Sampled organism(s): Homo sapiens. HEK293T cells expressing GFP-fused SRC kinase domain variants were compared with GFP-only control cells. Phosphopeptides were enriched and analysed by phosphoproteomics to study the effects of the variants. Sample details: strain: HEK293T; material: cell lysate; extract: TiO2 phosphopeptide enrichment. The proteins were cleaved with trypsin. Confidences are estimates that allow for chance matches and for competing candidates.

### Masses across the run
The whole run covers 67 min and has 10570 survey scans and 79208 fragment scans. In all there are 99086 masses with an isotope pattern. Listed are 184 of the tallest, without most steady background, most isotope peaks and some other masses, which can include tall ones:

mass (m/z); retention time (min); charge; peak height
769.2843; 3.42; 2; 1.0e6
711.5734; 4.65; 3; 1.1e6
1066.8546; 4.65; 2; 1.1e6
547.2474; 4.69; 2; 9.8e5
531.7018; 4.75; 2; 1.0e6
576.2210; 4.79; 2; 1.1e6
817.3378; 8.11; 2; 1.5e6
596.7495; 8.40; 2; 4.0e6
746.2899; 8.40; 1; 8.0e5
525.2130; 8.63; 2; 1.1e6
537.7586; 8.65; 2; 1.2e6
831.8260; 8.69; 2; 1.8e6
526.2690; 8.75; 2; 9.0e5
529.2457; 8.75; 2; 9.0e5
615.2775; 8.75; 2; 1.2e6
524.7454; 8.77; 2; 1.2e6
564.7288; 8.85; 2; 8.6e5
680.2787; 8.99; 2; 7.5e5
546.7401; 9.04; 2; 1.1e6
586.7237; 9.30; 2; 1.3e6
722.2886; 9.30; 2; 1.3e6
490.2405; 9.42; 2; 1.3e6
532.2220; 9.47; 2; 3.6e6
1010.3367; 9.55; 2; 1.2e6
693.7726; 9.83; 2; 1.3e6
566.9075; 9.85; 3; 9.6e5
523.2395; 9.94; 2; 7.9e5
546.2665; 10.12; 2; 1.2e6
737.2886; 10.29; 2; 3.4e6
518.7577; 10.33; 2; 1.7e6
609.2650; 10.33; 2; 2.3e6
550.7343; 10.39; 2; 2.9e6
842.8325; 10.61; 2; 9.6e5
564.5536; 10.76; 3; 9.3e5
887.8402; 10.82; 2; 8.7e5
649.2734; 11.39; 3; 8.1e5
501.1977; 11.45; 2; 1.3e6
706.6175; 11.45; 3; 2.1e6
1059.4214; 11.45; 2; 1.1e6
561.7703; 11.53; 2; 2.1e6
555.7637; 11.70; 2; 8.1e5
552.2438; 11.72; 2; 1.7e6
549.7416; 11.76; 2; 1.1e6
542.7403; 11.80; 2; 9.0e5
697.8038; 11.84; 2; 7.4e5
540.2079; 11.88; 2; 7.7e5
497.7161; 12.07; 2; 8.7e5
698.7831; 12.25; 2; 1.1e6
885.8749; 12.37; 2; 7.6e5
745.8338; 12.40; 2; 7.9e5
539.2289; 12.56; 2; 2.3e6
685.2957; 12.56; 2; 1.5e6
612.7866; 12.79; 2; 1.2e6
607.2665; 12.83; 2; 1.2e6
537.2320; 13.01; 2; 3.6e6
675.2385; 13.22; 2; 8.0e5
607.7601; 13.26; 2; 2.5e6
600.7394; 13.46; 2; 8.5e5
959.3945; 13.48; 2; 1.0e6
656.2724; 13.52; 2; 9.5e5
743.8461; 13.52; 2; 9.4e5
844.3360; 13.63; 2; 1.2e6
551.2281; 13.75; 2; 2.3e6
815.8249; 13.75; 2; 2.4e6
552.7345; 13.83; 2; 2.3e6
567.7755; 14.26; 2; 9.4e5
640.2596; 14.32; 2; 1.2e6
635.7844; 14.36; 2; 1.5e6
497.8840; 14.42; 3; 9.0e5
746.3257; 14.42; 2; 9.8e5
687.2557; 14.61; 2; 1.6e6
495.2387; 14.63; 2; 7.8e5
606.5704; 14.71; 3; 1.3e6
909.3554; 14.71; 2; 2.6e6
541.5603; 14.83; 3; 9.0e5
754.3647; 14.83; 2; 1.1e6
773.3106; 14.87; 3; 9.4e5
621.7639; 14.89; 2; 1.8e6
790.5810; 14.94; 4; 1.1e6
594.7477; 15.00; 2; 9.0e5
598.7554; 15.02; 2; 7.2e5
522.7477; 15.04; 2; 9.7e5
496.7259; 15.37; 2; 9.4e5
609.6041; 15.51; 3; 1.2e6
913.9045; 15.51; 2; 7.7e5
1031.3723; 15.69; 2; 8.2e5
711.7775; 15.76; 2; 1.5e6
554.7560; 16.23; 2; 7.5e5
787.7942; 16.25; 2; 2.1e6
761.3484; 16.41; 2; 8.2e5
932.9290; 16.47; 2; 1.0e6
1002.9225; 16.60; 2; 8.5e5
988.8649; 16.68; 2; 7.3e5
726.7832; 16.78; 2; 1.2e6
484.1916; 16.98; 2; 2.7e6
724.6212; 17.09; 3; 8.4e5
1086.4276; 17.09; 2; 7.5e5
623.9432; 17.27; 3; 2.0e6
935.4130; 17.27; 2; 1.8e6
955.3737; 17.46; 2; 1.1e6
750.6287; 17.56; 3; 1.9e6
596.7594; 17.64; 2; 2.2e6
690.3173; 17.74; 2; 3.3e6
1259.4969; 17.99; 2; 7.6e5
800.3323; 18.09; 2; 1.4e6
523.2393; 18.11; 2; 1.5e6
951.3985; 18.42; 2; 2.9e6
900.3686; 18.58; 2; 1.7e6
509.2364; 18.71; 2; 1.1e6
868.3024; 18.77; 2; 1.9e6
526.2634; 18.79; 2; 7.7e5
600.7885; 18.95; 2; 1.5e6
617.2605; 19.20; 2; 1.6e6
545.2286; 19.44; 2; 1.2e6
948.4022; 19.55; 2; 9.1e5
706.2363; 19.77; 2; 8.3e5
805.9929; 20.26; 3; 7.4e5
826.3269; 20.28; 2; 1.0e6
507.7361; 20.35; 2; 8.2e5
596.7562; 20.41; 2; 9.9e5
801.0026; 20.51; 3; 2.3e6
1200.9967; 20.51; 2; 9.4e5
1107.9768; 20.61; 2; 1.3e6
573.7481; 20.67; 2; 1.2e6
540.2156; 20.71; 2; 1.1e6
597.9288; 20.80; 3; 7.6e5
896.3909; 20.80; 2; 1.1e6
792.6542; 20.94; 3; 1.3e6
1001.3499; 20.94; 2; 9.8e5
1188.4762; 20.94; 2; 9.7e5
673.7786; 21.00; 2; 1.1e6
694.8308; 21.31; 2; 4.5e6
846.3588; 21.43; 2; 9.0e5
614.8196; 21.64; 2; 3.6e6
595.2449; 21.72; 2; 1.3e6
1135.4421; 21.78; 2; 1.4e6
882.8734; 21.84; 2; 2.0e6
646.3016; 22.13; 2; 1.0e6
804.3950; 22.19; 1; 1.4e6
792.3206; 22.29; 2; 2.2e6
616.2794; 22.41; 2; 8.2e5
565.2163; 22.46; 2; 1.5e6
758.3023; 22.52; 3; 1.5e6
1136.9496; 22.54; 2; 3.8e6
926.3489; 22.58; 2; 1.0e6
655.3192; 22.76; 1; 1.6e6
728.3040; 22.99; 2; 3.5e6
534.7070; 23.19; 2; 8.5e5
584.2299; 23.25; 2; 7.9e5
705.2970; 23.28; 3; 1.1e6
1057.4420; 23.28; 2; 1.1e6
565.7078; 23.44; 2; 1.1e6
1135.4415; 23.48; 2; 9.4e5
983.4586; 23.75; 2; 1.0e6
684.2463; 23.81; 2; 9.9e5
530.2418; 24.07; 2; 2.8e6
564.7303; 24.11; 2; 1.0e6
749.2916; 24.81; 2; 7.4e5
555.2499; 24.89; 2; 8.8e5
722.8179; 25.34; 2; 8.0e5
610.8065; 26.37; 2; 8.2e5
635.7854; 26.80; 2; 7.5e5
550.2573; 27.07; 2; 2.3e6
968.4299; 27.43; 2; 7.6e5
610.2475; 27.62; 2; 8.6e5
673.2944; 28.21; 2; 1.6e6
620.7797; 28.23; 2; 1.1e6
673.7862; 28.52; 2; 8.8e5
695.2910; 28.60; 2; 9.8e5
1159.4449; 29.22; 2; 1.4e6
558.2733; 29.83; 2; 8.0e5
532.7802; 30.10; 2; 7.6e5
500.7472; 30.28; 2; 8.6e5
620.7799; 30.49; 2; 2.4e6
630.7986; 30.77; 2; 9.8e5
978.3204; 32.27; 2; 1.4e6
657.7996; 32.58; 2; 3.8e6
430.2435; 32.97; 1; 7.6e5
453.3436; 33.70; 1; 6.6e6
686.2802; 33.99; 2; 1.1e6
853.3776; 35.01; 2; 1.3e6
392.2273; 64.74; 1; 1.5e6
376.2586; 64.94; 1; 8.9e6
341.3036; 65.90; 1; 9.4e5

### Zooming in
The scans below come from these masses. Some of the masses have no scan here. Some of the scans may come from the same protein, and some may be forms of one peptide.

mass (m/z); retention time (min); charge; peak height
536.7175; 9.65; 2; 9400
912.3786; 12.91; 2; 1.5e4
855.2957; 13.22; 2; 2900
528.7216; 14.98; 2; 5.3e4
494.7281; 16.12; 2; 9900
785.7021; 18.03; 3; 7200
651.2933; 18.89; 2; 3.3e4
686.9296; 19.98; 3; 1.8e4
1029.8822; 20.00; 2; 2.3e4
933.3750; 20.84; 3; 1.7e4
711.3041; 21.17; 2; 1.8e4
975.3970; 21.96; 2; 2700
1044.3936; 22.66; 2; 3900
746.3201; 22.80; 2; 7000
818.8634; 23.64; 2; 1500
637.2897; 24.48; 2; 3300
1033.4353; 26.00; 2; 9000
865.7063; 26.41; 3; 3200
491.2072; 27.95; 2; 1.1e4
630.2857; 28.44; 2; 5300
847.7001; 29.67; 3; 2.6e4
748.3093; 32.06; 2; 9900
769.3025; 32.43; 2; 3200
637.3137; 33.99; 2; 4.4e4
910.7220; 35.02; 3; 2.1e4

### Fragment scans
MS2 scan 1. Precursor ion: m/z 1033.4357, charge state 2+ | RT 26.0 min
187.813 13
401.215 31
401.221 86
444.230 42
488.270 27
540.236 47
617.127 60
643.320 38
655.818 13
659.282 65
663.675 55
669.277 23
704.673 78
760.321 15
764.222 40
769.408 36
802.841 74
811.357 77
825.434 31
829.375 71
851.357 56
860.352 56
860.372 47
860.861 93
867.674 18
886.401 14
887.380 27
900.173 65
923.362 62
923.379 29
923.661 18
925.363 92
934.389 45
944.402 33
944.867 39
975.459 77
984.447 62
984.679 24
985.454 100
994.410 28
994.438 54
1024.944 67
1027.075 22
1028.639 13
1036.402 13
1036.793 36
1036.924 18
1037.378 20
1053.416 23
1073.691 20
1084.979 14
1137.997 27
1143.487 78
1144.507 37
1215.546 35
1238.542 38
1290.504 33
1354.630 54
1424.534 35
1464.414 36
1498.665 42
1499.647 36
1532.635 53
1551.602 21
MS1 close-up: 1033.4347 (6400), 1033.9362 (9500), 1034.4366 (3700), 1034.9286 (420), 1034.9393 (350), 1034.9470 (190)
Ranked matches:
#1 AGAFPAAGDAGEGAPGGGSS[Phospho]PER (50%)
#2 AGAFPAAGDAGEGAPGGGS[Phospho]SPER (15%)
Positional isomers that this scan does not fully resolve.
Explained peaks (best match):
401.215 → y3
444.230 → b5
643.320 → b8
811.357 → b10-H2O
829.375 → b10
851.357 → y19-H2O++
860.352 → y19++
886.401 → b11
923.362 → y9
925.363 → y20-NH3++
984.447 → prec-H3PO4++
994.410 → y10
1143.487 → b14
1290.504 → y14-H2O
1498.665 → b19
1551.602 → y17

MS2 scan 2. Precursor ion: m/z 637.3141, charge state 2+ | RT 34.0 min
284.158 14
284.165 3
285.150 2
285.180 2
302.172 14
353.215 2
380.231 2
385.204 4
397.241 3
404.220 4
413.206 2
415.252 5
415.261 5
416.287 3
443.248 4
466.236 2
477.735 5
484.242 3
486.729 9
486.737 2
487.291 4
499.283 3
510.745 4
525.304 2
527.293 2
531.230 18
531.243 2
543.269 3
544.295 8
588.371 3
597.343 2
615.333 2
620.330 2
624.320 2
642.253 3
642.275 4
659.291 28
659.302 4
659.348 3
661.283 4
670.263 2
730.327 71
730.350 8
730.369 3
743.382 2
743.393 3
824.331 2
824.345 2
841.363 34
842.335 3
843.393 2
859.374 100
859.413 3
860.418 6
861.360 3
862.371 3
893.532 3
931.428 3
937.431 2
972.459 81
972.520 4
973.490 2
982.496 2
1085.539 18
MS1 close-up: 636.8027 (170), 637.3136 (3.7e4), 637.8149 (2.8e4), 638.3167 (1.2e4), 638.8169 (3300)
Ranked matches:
#1 TSIIEAQY[Phospho]LR (99%)
Explained peaks:
284.158 → b3-H2O
302.172 → b3
397.241 → b4-H2O
415.252 → b4
443.248 → int. SIIE
477.735 → y7-H2O++
486.729 → y7++
531.230 → y3
543.269 → y8++
544.295 → b5
615.333 → b6
642.275 → y4-NH3
659.291 → y4
730.327 → y5
743.393 → b7
841.363 → y6-H2O
842.335 → y6-NH3
859.374 → y6
972.459 → y7
1085.539 → y8

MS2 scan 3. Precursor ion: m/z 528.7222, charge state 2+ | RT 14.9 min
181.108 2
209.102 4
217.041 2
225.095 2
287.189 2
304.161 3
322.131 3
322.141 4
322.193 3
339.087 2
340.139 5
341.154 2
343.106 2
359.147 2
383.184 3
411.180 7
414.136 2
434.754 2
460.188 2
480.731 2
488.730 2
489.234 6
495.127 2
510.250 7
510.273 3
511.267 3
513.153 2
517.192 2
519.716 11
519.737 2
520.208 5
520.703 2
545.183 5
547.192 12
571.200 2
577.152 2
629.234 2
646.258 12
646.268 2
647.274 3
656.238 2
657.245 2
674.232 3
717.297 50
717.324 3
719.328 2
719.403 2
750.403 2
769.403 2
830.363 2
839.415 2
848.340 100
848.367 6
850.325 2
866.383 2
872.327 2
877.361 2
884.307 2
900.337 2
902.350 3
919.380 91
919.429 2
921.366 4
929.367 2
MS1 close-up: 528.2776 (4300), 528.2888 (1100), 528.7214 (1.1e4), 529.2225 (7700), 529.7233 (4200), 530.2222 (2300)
Ranked matches:
#1 HAMAVY[Phospho]ER (99%)
Explained peaks:
181.108 → a2
209.102 → b2
304.161 → y2
322.131 → b3-H2O
340.139 → b3
343.106 → int. VY[Phospho]
359.147 → y5++
383.184 → a4
411.180 → b4
460.188 → y7++
510.250 → b5
519.716 → prec-H2O++
520.208 → prec-NH3++
545.183 → int. MAVY[Phospho]
547.192 → y3
629.234 → y4-NH3
646.258 → y4
717.297 → y5
848.340 → y6
902.350 → y7-NH3
919.380 → y7

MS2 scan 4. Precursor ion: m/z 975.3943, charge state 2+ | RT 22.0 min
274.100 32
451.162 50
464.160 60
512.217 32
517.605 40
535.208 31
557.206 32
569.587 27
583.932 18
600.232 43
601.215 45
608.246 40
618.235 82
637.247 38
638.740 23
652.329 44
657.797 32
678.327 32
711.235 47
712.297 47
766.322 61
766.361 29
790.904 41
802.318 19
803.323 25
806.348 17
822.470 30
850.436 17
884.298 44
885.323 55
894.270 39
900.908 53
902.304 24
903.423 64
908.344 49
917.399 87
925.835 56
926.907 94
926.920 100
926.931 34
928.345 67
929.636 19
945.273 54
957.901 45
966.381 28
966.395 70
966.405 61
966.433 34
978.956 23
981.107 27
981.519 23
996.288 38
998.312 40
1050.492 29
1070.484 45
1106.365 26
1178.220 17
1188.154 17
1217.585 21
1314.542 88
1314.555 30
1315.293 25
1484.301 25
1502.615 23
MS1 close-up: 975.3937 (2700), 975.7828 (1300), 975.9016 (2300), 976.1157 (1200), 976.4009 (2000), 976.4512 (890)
Ranked matches:
#1 SSSADSTPS[Phospho]PTSSLSSEDK (75%)
Explained peaks:
618.235 → b7-H2O
678.327 → y6
802.318 → b9-H3PO4
966.395 → prec-H2O++
1050.492 → y10
1314.542 → y12
1502.615 → y14

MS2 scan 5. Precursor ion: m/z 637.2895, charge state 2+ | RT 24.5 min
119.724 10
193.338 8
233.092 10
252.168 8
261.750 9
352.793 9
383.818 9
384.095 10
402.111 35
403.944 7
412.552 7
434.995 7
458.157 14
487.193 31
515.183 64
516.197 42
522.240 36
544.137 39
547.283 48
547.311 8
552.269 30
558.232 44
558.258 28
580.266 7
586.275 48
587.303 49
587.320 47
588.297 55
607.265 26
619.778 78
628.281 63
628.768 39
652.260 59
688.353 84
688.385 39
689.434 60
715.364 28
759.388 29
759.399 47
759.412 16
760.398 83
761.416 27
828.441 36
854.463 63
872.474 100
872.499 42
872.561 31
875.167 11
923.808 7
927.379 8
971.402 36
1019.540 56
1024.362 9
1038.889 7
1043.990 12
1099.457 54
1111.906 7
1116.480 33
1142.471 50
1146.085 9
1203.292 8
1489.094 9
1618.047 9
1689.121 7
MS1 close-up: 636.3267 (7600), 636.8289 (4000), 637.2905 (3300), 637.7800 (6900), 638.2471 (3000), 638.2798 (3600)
Ranked matches:
#1 GTY[Phospho]LATFHQR (99%)
Explained peaks:
384.095 → b3-H2O
402.111 → b3
487.193 → a4
515.183 → b4
558.258 → y8++
587.303 → y4
588.297 → prec-H3PO4++
628.281 → prec-H2O++
628.768 → prec-NH3++
688.353 → y5
759.388 → y6
854.463 → y7-H2O
872.474 → y7
971.402 → b8
1099.457 → b9

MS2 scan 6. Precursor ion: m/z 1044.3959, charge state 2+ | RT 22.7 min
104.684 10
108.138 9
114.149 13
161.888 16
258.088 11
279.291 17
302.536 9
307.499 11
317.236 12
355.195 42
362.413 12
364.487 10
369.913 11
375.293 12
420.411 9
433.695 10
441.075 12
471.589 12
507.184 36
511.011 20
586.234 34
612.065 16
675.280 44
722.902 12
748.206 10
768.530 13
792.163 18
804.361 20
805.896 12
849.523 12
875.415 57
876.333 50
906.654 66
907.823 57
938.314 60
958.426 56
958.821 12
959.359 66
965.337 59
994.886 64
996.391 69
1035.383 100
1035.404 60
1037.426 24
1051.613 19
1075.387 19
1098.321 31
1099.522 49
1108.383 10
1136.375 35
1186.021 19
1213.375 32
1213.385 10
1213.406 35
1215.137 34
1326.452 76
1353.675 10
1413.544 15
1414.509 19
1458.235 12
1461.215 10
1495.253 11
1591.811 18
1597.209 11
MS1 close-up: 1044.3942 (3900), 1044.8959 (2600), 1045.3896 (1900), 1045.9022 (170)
Ranked matches:
#1 TASSC[Carbamidomethyl]PASLTC[Carbamidomethyl]DC[Carbamidomethyl]Y[Phospho]ATDK (55%)
Explained peaks:
507.184 → b5
586.234 → b6-H2O
675.280 → b7
958.426 → b10-H2O
1035.383 → prec-H2O++
1213.385 → y9
1326.452 → y10

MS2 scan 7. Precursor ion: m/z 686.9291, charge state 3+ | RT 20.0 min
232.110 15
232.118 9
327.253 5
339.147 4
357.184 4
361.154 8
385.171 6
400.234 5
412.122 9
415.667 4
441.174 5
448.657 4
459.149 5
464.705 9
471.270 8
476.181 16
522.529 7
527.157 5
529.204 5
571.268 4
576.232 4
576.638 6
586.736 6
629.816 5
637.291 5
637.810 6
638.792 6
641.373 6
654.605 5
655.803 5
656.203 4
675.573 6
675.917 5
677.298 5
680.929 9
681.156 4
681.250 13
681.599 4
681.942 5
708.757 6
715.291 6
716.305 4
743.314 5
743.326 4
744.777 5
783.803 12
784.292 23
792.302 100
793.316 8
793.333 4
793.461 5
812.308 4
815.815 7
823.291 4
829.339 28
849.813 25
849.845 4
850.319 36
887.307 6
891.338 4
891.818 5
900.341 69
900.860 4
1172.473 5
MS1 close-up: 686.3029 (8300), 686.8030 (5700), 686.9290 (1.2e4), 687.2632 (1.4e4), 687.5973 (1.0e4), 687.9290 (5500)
Ranked matches:
#1 C[Carbamidomethyl]VTDPAY[Phospho]EDVNNC[Carbamidomethyl]HER (90%)
Explained peaks:
232.110 → a2
361.154 → b3
385.171 → int. TDPA
464.705 → y7++
476.181 → b4
527.157 → int. DPAY[Phospho]
586.736 → y9++
680.929 → prec-H2O+++
681.250 → prec-NH3+++
715.291 → y5
792.302 → y12++
812.308 → y6-NH3
829.339 → y6
849.813 → y13++
850.319 → y13++ isotope
887.307 → b7
891.338 → y14-H2O++
891.818 → y14-NH3++
900.341 → y14++
1172.473 → y9

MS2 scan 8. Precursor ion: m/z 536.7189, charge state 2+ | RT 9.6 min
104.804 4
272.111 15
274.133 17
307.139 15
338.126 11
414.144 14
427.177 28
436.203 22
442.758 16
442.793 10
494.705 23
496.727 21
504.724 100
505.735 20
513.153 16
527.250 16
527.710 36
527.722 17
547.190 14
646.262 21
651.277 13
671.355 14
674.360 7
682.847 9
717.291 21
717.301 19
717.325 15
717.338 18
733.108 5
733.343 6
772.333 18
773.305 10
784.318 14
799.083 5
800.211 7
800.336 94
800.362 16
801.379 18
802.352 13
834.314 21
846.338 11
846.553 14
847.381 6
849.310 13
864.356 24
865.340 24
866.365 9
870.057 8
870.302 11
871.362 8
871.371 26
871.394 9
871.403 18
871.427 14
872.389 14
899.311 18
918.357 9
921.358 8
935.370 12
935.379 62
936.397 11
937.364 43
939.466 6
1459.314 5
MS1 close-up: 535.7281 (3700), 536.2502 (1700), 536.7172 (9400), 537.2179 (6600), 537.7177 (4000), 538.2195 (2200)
Compared with scan 3, the neutral mass is about 15.99 Da heavier. Shared peaks include scan 3's y3, y4 and y5. Shifted by that mass: that scan's b4 to 427.177, y7 to 935.370.
Ranked matches:
#1 HAM[Oxidation]AVY[Phospho]ER (90%)
Explained peaks:
338.126 → b3-H2O
427.177 → b4
504.724 → prec-CH4SO++
527.710 → prec-H2O++
547.190 → y3
646.262 → y4
717.301 → y5
800.336 → y6-CH4SO
871.371 → y7-CH4SO
935.370 → y7

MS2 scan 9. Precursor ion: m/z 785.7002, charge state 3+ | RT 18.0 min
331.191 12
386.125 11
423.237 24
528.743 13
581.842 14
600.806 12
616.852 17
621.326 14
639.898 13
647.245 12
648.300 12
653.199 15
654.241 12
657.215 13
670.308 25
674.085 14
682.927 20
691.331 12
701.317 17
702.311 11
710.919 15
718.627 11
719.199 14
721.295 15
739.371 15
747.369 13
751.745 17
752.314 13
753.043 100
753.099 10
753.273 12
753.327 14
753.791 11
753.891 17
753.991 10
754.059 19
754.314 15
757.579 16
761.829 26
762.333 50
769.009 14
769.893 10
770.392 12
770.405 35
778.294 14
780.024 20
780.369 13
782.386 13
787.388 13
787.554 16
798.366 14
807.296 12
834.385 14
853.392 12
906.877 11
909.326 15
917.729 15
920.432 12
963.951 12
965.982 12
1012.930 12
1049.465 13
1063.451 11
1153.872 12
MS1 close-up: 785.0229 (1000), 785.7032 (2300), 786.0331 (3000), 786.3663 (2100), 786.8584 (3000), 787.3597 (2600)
Ranked matches:
#1 TRS[Phospho]PKS[Phospho]PTPVKPTEPC[Carbamidomethyl]TPSK (75%)
#2 T[Phospho]RSPKS[Phospho]PTPVKPTEPC[Carbamidomethyl]TPSK (10%)
Positional isomers that this scan does not fully resolve.
Explained peaks (best match):
621.326 → b11-H3PO4++
670.308 → b11++
769.893 → y14++
770.392 → y14++ isotope
780.024 → prec-NH3+++
853.392 → y15++
963.951 → b17-H3PO4++
1049.465 → y18++

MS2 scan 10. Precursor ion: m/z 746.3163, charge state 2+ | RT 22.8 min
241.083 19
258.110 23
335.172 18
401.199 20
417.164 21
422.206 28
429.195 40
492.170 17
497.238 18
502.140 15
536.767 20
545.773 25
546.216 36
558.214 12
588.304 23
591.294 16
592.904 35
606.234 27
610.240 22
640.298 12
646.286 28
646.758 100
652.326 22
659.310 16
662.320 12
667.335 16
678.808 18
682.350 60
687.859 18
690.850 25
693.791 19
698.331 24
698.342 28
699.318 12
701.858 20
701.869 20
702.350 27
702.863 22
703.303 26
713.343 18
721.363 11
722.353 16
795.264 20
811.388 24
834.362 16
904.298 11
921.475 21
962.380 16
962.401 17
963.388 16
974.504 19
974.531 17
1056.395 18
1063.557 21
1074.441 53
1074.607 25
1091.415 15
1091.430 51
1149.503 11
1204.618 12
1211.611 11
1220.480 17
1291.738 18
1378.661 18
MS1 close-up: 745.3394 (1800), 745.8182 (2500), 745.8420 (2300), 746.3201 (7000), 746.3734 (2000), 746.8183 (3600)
Ranked matches:
#1 SIAEEQY[Phospho]SDLEK (85%)
Explained peaks:
401.199 → b4
546.216 → y8++
591.294 → y5
640.298 → b6-H2O
693.791 → y11-H2O++
962.380 → y7
963.388 → y7 isotope
1091.430 → y8
1220.480 → y9

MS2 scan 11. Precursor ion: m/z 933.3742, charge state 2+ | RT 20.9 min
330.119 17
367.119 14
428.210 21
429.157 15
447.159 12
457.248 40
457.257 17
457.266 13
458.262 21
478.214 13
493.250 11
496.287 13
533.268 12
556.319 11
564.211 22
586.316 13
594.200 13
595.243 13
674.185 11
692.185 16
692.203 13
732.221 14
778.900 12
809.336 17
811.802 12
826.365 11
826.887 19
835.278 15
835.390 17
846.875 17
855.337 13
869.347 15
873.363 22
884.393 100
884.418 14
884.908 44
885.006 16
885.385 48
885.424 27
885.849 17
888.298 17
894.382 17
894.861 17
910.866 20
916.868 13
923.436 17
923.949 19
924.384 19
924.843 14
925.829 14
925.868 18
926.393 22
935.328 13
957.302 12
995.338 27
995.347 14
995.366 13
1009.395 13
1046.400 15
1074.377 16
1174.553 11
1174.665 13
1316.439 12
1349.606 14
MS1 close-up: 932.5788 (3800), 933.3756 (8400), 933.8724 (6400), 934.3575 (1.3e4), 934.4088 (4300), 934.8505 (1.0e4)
Ranked matches:
#1 RNS[Phospho]SS[Phospho]PVS[Phospho]PASVPGQR (20%)
#2 RNSS[Phospho]S[Phospho]PVS[Phospho]PASVPGQR (20%)
#3 RNS[Phospho]SS[Phospho]PVSPAS[Phospho]VPGQR (10%)
#4 RNSS[Phospho]S[Phospho]PVSPAS[Phospho]VPGQR (10%)
Positional isomers that this scan does not fully resolve.
Explained peaks (best match):
457.248 → y4
556.319 → y5
594.200 → b5-H3PO4
692.185 → b5
855.337 → y15++
884.393 → prec-H3PO4++
888.298 → b7
924.843 → prec-NH3++
1174.553 → y11

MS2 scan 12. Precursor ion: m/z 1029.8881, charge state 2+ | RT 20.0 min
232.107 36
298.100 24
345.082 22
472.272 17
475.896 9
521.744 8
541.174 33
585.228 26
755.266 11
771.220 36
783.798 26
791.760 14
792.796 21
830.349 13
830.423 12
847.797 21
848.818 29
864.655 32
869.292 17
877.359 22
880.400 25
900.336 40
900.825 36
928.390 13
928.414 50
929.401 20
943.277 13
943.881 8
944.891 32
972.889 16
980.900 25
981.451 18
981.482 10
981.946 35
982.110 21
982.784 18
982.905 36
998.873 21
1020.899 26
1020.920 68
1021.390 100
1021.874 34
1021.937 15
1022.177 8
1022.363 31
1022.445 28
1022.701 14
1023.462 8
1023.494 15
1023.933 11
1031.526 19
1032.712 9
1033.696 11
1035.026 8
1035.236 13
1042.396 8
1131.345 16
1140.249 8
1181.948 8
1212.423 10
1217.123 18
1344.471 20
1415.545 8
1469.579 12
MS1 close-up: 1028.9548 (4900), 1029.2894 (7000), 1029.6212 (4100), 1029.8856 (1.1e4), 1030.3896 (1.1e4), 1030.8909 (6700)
Ranked matches:
#1 C[Carbamidomethyl]VTDPAY[Phospho]EDVNNC[Carbamidomethyl]HER (60%)
Explained peaks:
232.107 → a2
755.266 → int. PAY[Phospho]EDV
783.798 → y12-NH3++
869.292 → b7-H2O
900.336 → y14++
928.414 → y7
980.900 → prec-H3PO4++
1020.899 → prec-H2O++
1021.390 → prec-NH3++
1212.423 → b10-H2O
1344.471 → b11

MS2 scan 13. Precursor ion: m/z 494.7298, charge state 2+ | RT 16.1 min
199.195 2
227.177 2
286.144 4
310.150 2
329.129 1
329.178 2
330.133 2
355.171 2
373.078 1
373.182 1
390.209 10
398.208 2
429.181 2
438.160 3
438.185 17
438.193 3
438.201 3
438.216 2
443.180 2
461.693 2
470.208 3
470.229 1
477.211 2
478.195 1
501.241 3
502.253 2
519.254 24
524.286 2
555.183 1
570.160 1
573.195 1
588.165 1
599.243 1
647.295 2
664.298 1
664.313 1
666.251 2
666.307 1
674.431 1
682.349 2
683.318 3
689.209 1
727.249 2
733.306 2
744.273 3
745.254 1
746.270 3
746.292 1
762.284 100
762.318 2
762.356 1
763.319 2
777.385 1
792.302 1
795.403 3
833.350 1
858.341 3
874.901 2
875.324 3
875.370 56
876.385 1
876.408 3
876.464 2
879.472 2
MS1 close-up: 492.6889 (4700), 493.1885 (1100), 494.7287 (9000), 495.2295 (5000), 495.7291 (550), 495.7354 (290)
Ranked matches:
#1 ILY[Phospho]ESQR (99%)
Explained peaks:
227.177 → b2
373.078 → int. Y[Phospho]E
373.182 → y3-NH3
390.209 → y3
429.181 → y6-H2O++
438.185 → y6++
470.208 → b3
501.241 → y4-H2O
519.254 → y4
573.195 → int. LY[Phospho]ES
599.243 → b4
744.273 → y5-H2O
745.254 → y5-NH3
762.284 → y5
858.341 → y6-NH3
875.370 → y6

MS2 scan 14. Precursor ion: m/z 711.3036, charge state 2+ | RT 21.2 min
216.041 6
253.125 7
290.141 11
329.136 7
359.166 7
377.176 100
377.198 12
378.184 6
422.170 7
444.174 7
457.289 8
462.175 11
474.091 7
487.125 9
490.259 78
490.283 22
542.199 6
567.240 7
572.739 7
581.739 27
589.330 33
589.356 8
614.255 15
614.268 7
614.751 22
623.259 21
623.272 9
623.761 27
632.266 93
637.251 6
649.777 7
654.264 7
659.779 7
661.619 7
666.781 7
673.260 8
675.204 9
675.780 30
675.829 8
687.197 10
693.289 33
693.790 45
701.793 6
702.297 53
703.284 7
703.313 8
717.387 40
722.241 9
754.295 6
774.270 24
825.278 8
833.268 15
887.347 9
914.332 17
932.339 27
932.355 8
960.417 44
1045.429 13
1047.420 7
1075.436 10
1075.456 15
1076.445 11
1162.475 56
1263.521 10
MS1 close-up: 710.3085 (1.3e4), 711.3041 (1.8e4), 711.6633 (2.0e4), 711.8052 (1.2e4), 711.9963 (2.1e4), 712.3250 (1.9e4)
Ranked matches:
#1 ASTSDY[Phospho]QVISDR (99%)
Explained peaks:
216.041 → imm Y(ph)
290.141 → y2
359.166 → y3-H2O
377.176 → y3
444.174 → b5-H2O
462.175 → b5
490.259 → y4
572.739 → y9-H2O++
581.739 → y9++
589.330 → y5
623.259 → y10-H2O++
623.761 → y10-H2O++ isotope
632.266 → y10++
666.781 → y11-H2O++
675.780 → y11++
687.197 → b6-H2O
702.297 → prec-H2O++
717.387 → y6
833.268 → b7
914.332 → b8-H2O
932.339 → b8
960.417 → y7
1045.429 → b9
1075.436 → y8
1076.445 → y8 isotope
1162.475 → y9
1263.521 → y10

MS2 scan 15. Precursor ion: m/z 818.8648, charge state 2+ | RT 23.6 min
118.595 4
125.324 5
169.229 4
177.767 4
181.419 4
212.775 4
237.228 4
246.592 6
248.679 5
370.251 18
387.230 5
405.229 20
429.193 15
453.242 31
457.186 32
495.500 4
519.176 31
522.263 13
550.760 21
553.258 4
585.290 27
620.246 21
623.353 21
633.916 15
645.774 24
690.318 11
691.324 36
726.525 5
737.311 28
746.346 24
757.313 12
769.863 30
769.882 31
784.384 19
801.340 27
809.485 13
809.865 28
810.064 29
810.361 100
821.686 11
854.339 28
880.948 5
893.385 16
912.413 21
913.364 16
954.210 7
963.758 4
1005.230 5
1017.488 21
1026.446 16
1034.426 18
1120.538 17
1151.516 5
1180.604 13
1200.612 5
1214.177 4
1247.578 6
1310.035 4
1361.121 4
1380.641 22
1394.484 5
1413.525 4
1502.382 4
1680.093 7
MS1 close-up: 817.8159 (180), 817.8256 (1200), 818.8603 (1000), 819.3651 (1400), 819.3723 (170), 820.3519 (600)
Ranked matches:
#1 C[Carbamidomethyl]PGAAGVLGPHTEY[Phospho]K (90%)
Explained peaks:
453.242 → int. PGAAGV
457.186 → b5
553.258 → y9-H2O++
690.318 → y13++
854.339 → y6
1017.488 → b11
1247.578 → b13

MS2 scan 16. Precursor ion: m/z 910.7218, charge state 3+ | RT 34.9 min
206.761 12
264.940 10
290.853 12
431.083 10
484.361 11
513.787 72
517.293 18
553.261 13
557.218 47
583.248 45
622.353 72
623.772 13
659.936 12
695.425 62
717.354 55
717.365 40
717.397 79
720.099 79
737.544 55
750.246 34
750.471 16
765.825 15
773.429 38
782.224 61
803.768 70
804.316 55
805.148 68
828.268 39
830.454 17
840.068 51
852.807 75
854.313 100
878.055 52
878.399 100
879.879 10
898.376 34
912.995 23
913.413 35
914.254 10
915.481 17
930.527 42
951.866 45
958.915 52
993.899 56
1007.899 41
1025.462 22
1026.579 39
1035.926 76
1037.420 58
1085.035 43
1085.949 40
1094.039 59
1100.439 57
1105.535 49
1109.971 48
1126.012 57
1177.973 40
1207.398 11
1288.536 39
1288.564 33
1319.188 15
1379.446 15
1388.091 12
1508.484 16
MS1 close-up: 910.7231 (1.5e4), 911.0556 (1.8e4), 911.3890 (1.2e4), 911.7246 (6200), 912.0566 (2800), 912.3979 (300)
Ranked matches:
#1 GPPDFS[Phospho]SDEEREPT[Phospho]PVLGSGAAAAGR (45%)
#2 GPPDFS[Phospho]S[Phospho]DEEREPTPVLGSGAAAAGR (40%)
#3 GPPDFSS[Phospho]DEEREPT[Phospho]PVLGSGAAAAGR (5%)
Positional isomers that this scan does not fully resolve.
Explained peaks (best match):
513.787 → y12++
583.248 → b6-H3PO4
717.354 → y15++
717.365 → y9
750.246 → b7-H2O
830.454 → y10
852.807 → b14++
878.055 → prec-H3PO4+++
1025.462 → y20++
1026.579 → y12
1035.926 → b18++
1100.439 → y21-NH3++
1288.536 → y24++

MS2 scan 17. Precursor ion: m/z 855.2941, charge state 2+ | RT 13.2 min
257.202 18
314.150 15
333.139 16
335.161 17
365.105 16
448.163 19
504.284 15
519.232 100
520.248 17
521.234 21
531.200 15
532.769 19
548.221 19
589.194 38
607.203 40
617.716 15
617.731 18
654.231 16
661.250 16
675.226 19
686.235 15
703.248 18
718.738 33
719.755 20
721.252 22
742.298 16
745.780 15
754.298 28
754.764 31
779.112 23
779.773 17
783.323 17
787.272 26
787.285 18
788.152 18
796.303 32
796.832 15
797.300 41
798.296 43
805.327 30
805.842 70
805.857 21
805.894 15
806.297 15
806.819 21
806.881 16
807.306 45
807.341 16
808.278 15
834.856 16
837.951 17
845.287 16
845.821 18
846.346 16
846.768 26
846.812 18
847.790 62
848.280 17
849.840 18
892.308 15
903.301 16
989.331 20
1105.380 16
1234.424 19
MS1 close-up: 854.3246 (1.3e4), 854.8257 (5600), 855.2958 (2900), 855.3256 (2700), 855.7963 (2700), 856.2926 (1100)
Ranked matches:
#1 SDASDMNSDTS[Phospho]PSC[Carbamidomethyl]R (95%)
Explained peaks:
519.232 → y4
589.194 → b6-H2O
607.203 → b6
617.716 → y10++
675.226 → y11++
686.235 → y5
703.248 → b7-H2O
718.738 → y12++
721.252 → b7
787.285 → y6
806.297 → prec-H3PO4++
808.278 → b8
846.768 → prec-NH3++
989.331 → y8
1234.424 → y10

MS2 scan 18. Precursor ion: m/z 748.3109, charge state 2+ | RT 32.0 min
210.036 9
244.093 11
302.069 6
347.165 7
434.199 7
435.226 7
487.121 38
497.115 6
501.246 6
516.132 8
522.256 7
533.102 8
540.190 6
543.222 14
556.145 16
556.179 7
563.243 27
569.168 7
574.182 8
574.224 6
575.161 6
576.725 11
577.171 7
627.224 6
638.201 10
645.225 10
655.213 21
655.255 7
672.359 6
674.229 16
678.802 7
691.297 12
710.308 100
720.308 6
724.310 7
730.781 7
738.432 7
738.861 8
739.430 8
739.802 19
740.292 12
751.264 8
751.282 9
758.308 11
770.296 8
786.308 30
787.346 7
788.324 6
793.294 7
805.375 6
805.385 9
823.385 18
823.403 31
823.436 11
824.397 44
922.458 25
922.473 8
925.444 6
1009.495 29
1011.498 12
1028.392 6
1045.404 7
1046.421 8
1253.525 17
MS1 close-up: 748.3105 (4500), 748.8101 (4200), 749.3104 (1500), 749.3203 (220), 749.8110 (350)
Ranked matches:
#1 DQY[Phospho]SVIFESGDR (99%)
Explained peaks:
244.093 → b2
347.165 → y3
434.199 → y4
487.121 → b3
543.222 → int. Y[Phospho]SVI
556.145 → b4-H2O
563.243 → y5
655.213 → b5-H2O
710.308 → y6
739.802 → prec-NH3++
758.308 → a6
786.308 → b6
805.385 → y7-H2O
823.403 → y7
922.458 → y8
1009.495 → y9
1045.404 → b8-NH3

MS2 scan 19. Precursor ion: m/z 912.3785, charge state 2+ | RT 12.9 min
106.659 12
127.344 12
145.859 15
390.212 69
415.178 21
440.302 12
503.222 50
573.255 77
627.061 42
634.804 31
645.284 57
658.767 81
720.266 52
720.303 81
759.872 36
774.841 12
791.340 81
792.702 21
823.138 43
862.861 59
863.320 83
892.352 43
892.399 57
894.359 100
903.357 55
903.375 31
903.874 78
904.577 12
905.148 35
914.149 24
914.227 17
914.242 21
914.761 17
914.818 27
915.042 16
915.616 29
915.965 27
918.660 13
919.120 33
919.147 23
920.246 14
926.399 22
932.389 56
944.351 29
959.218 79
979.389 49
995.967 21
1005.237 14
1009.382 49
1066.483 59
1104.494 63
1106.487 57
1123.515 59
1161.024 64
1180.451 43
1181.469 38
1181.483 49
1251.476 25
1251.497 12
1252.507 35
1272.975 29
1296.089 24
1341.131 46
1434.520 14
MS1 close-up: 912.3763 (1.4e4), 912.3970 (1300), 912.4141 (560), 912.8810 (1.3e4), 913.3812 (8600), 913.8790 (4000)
Ranked matches:
#1 SPETGTAGGSSTASY[Phospho]SAGR (90%)
Explained peaks:
390.212 → y4
415.178 → b4
573.255 → b6
720.266 → y6
892.352 → y8
903.375 → prec-H2O++
903.874 → prec-NH3++
932.389 → b11
979.389 → y9
1104.494 → b13
1180.451 → y12
1251.497 → y13
1434.520 → b15

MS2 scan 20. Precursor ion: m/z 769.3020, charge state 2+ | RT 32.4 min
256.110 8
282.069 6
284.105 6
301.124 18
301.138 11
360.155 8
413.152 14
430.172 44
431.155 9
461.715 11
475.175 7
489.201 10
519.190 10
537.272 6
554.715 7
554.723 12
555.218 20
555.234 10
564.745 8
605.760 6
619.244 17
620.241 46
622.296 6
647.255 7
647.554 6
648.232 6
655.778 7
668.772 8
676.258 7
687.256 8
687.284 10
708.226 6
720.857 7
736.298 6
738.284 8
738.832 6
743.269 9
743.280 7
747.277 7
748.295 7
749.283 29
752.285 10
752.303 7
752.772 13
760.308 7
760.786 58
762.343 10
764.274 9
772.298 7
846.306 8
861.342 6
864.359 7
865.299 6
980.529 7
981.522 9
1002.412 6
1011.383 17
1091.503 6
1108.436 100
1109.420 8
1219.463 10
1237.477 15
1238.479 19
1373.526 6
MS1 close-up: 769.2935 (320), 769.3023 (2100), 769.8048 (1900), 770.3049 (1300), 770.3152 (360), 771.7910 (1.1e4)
Ranked matches:
#1 WNEPFDETY[Phospho]TR (99%)
Explained peaks:
284.105 → b2-NH3
301.124 → b2
360.155 → int. PFD
413.152 → b3-NH3
430.172 → b3
489.201 → int. EPFD
519.190 → y3
554.723 → y8++
619.244 → y9++
620.241 → y4
676.258 → y10++
749.283 → y5
760.308 → prec-H2O++
760.786 → prec-NH3++
772.298 → b6-NH3
846.306 → y6-H2O
1011.383 → y7
1108.436 → y8
1219.463 → y9-H2O
1237.477 → y9
1238.479 → y9 isotope

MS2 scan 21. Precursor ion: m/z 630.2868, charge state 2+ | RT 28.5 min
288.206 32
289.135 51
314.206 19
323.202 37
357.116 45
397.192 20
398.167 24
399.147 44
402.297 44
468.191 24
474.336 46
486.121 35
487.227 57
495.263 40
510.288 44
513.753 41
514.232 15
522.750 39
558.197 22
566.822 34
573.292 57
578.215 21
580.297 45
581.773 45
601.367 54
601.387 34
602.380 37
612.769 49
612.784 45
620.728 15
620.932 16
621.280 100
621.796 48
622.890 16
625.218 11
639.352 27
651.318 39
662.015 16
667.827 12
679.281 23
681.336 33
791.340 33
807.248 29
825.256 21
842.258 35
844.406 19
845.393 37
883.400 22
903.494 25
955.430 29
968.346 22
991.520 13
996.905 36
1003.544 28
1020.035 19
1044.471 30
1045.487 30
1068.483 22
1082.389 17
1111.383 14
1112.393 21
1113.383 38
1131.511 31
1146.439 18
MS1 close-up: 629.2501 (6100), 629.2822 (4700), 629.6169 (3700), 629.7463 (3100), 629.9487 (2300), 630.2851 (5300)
Ranked matches:
#1 QSAEY[Phospho]EALIR (85%)
Explained peaks:
288.206 → y2
398.167 → b4-H2O
399.147 → b4-NH3
487.227 → y7++
514.232 → y8-NH3++
522.750 → y8++
601.367 → y5
621.280 → prec-H2O++
842.258 → b7-NH3
844.406 → y6
955.430 → y7-H2O
1044.471 → y8
1131.511 → y9

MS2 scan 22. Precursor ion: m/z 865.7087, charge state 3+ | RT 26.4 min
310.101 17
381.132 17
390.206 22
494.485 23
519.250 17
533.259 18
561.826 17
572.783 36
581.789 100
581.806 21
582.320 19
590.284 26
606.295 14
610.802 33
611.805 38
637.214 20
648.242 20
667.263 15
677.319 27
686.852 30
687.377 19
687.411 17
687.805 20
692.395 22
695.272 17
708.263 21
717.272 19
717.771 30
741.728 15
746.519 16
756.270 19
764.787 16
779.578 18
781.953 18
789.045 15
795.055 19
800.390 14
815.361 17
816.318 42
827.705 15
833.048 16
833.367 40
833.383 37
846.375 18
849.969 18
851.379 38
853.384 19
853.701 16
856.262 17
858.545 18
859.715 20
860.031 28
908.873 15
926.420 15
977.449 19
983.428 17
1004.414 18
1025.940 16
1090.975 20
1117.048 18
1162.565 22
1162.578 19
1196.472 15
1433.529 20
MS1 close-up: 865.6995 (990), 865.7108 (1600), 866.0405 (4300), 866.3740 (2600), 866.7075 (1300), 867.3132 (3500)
Ranked matches:
#1 EQGTES[Phospho]RSST[Phospho]PLPTISSSAENTR (20%)
#2 EQGTESRSS[Phospho]T[Phospho]PLPTISSSAENTR (15%)
#3 EQGTESRS[Phospho]ST[Phospho]PLPTISSSAENTR (15%)
#4 EQGTES[Phospho]RSS[Phospho]TPLPTISSSAENTR (10%)
Positional isomers that this scan does not fully resolve.
Explained peaks (best match):
390.206 → y3
519.250 → y4
533.259 → y10++
572.783 → y11-H2O++
581.789 → y11++
590.284 → y5
677.319 → y6
686.852 → y13++
708.263 → b12-H2O++
717.272 → b12++
717.771 → b12++ isotope
816.318 → b14++
833.048 → prec-H3PO4+++
833.367 → y8-H2O
833.383 → prec-H3PO4+++ isotope
851.379 → y8
860.031 → prec-NH3+++
1025.940 → y18++
1162.565 → y11
1433.529 → b12

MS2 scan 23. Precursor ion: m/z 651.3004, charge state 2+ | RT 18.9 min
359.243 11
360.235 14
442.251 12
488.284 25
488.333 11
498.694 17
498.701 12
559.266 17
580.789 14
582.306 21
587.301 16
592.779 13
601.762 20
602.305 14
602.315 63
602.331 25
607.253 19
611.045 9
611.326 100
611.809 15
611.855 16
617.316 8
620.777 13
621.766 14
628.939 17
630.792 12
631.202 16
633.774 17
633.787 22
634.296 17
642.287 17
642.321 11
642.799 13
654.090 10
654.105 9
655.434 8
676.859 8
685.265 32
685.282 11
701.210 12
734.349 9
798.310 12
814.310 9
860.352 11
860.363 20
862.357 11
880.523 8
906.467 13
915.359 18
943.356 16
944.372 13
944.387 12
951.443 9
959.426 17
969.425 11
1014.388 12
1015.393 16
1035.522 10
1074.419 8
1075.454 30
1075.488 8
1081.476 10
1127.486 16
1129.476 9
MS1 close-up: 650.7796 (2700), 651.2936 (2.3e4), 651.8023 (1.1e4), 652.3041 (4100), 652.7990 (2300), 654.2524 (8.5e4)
Ranked matches:
#1 ARDVY[Phospho]EEAIR (99%)
Explained peaks:
359.243 → y3
488.284 → y4
498.694 → b8-H2O++
602.305 → prec-H3PO4++
617.316 → y5
642.287 → prec-H2O++
685.265 → b5
814.310 → b6
860.352 → y6
915.359 → a7
943.356 → b7
959.426 → y7
1014.388 → b8
1127.486 → b9

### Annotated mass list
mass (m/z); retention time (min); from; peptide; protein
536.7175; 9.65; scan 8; HAM[Oxidation]AVY[Phospho]ER; XAB2
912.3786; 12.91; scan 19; SPETGTAGGSSTASY[Phospho]SAGR; BOD1L1
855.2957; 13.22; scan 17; SDASDMNSDTS[Phospho]PSC[Carbamidomethyl]R; PROSER2
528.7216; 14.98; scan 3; HAMAVY[Phospho]ER; XAB2
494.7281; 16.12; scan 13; ILY[Phospho]ESQR; BCKDHA
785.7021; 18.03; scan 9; TRS[Phospho]PKS[Phospho]PTPVKPTEPC[Carbamidomethyl]TPSK (site uncertain); BCORL1
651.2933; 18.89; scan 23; ARDVY[Phospho]EEAIR; XAB2
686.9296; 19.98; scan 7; C[Carbamidomethyl]VTDPAY[Phospho]EDVNNC[Carbamidomethyl]HER; XAB2
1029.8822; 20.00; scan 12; C[Carbamidomethyl]VTDPAY[Phospho]EDVNNC[Carbamidomethyl]HER (uncertain); XAB2, if the peptide is right
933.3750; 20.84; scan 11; RNS[Phospho]SS[Phospho]PVS[Phospho]PASVPGQR (only a guess); IRF2BPL, if the peptide is right
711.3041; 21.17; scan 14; ASTSDY[Phospho]QVISDR; NUP35
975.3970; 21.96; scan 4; SSSADSTPS[Phospho]PTSSLSSEDK (uncertain); CCDC88C, if the peptide is right
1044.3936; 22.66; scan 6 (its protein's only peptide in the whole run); TASSC[Carbamidomethyl]PASLTC[Carbamidomethyl]DC[Carbamidomethyl]Y[Phospho]ATDK (uncertain); CDC7, if the peptide is right (rests on one peptide)
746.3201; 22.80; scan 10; SIAEEQY[Phospho]SDLEK; ROCK2
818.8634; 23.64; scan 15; C[Carbamidomethyl]PGAAGVLGPHTEY[Phospho]K; THTPA
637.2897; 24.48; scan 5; GTY[Phospho]LATFHQR; EIF3B
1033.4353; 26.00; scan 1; AGAFPAAGDAGEGAPGGGSS[Phospho]PER (uncertain); PROSER2, if the peptide is right
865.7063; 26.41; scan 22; EQGTES[Phospho]RSST[Phospho]PLPTISSSAENTR (only a guess); TMPO, if the peptide is right
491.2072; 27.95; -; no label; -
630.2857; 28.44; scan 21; QSAEY[Phospho]EALIR; CCDC88C
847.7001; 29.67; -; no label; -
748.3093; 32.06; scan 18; DQY[Phospho]SVIFESGDR; EIF3B
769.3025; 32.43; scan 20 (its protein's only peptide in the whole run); WNEPFDETY[Phospho]TR; SERPINB9 (rests on one peptide)
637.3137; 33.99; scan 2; TSIIEAQY[Phospho]LR; PDCD11
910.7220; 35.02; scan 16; GPPDFS[Phospho]SDEEREPT[Phospho]PVLGSGAAAAGR (site uncertain); TMPO

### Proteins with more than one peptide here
- Scans 3, 7, 8 and 23: 3 peptides of Pre-mRNA-splicing factor SYF1 (XAB2, Q9HCS7). These scans cover residues 86-101, 275-284 and 611-618 of its 855 residues. Scan 12 may belong here too.
- Scans 5 and 18: 2 peptides of Eukaryotic translation initiation factor 3 subunit B (EIF3B, P55884). These scans cover residues 304-315 and 346-355 of its 814 residues.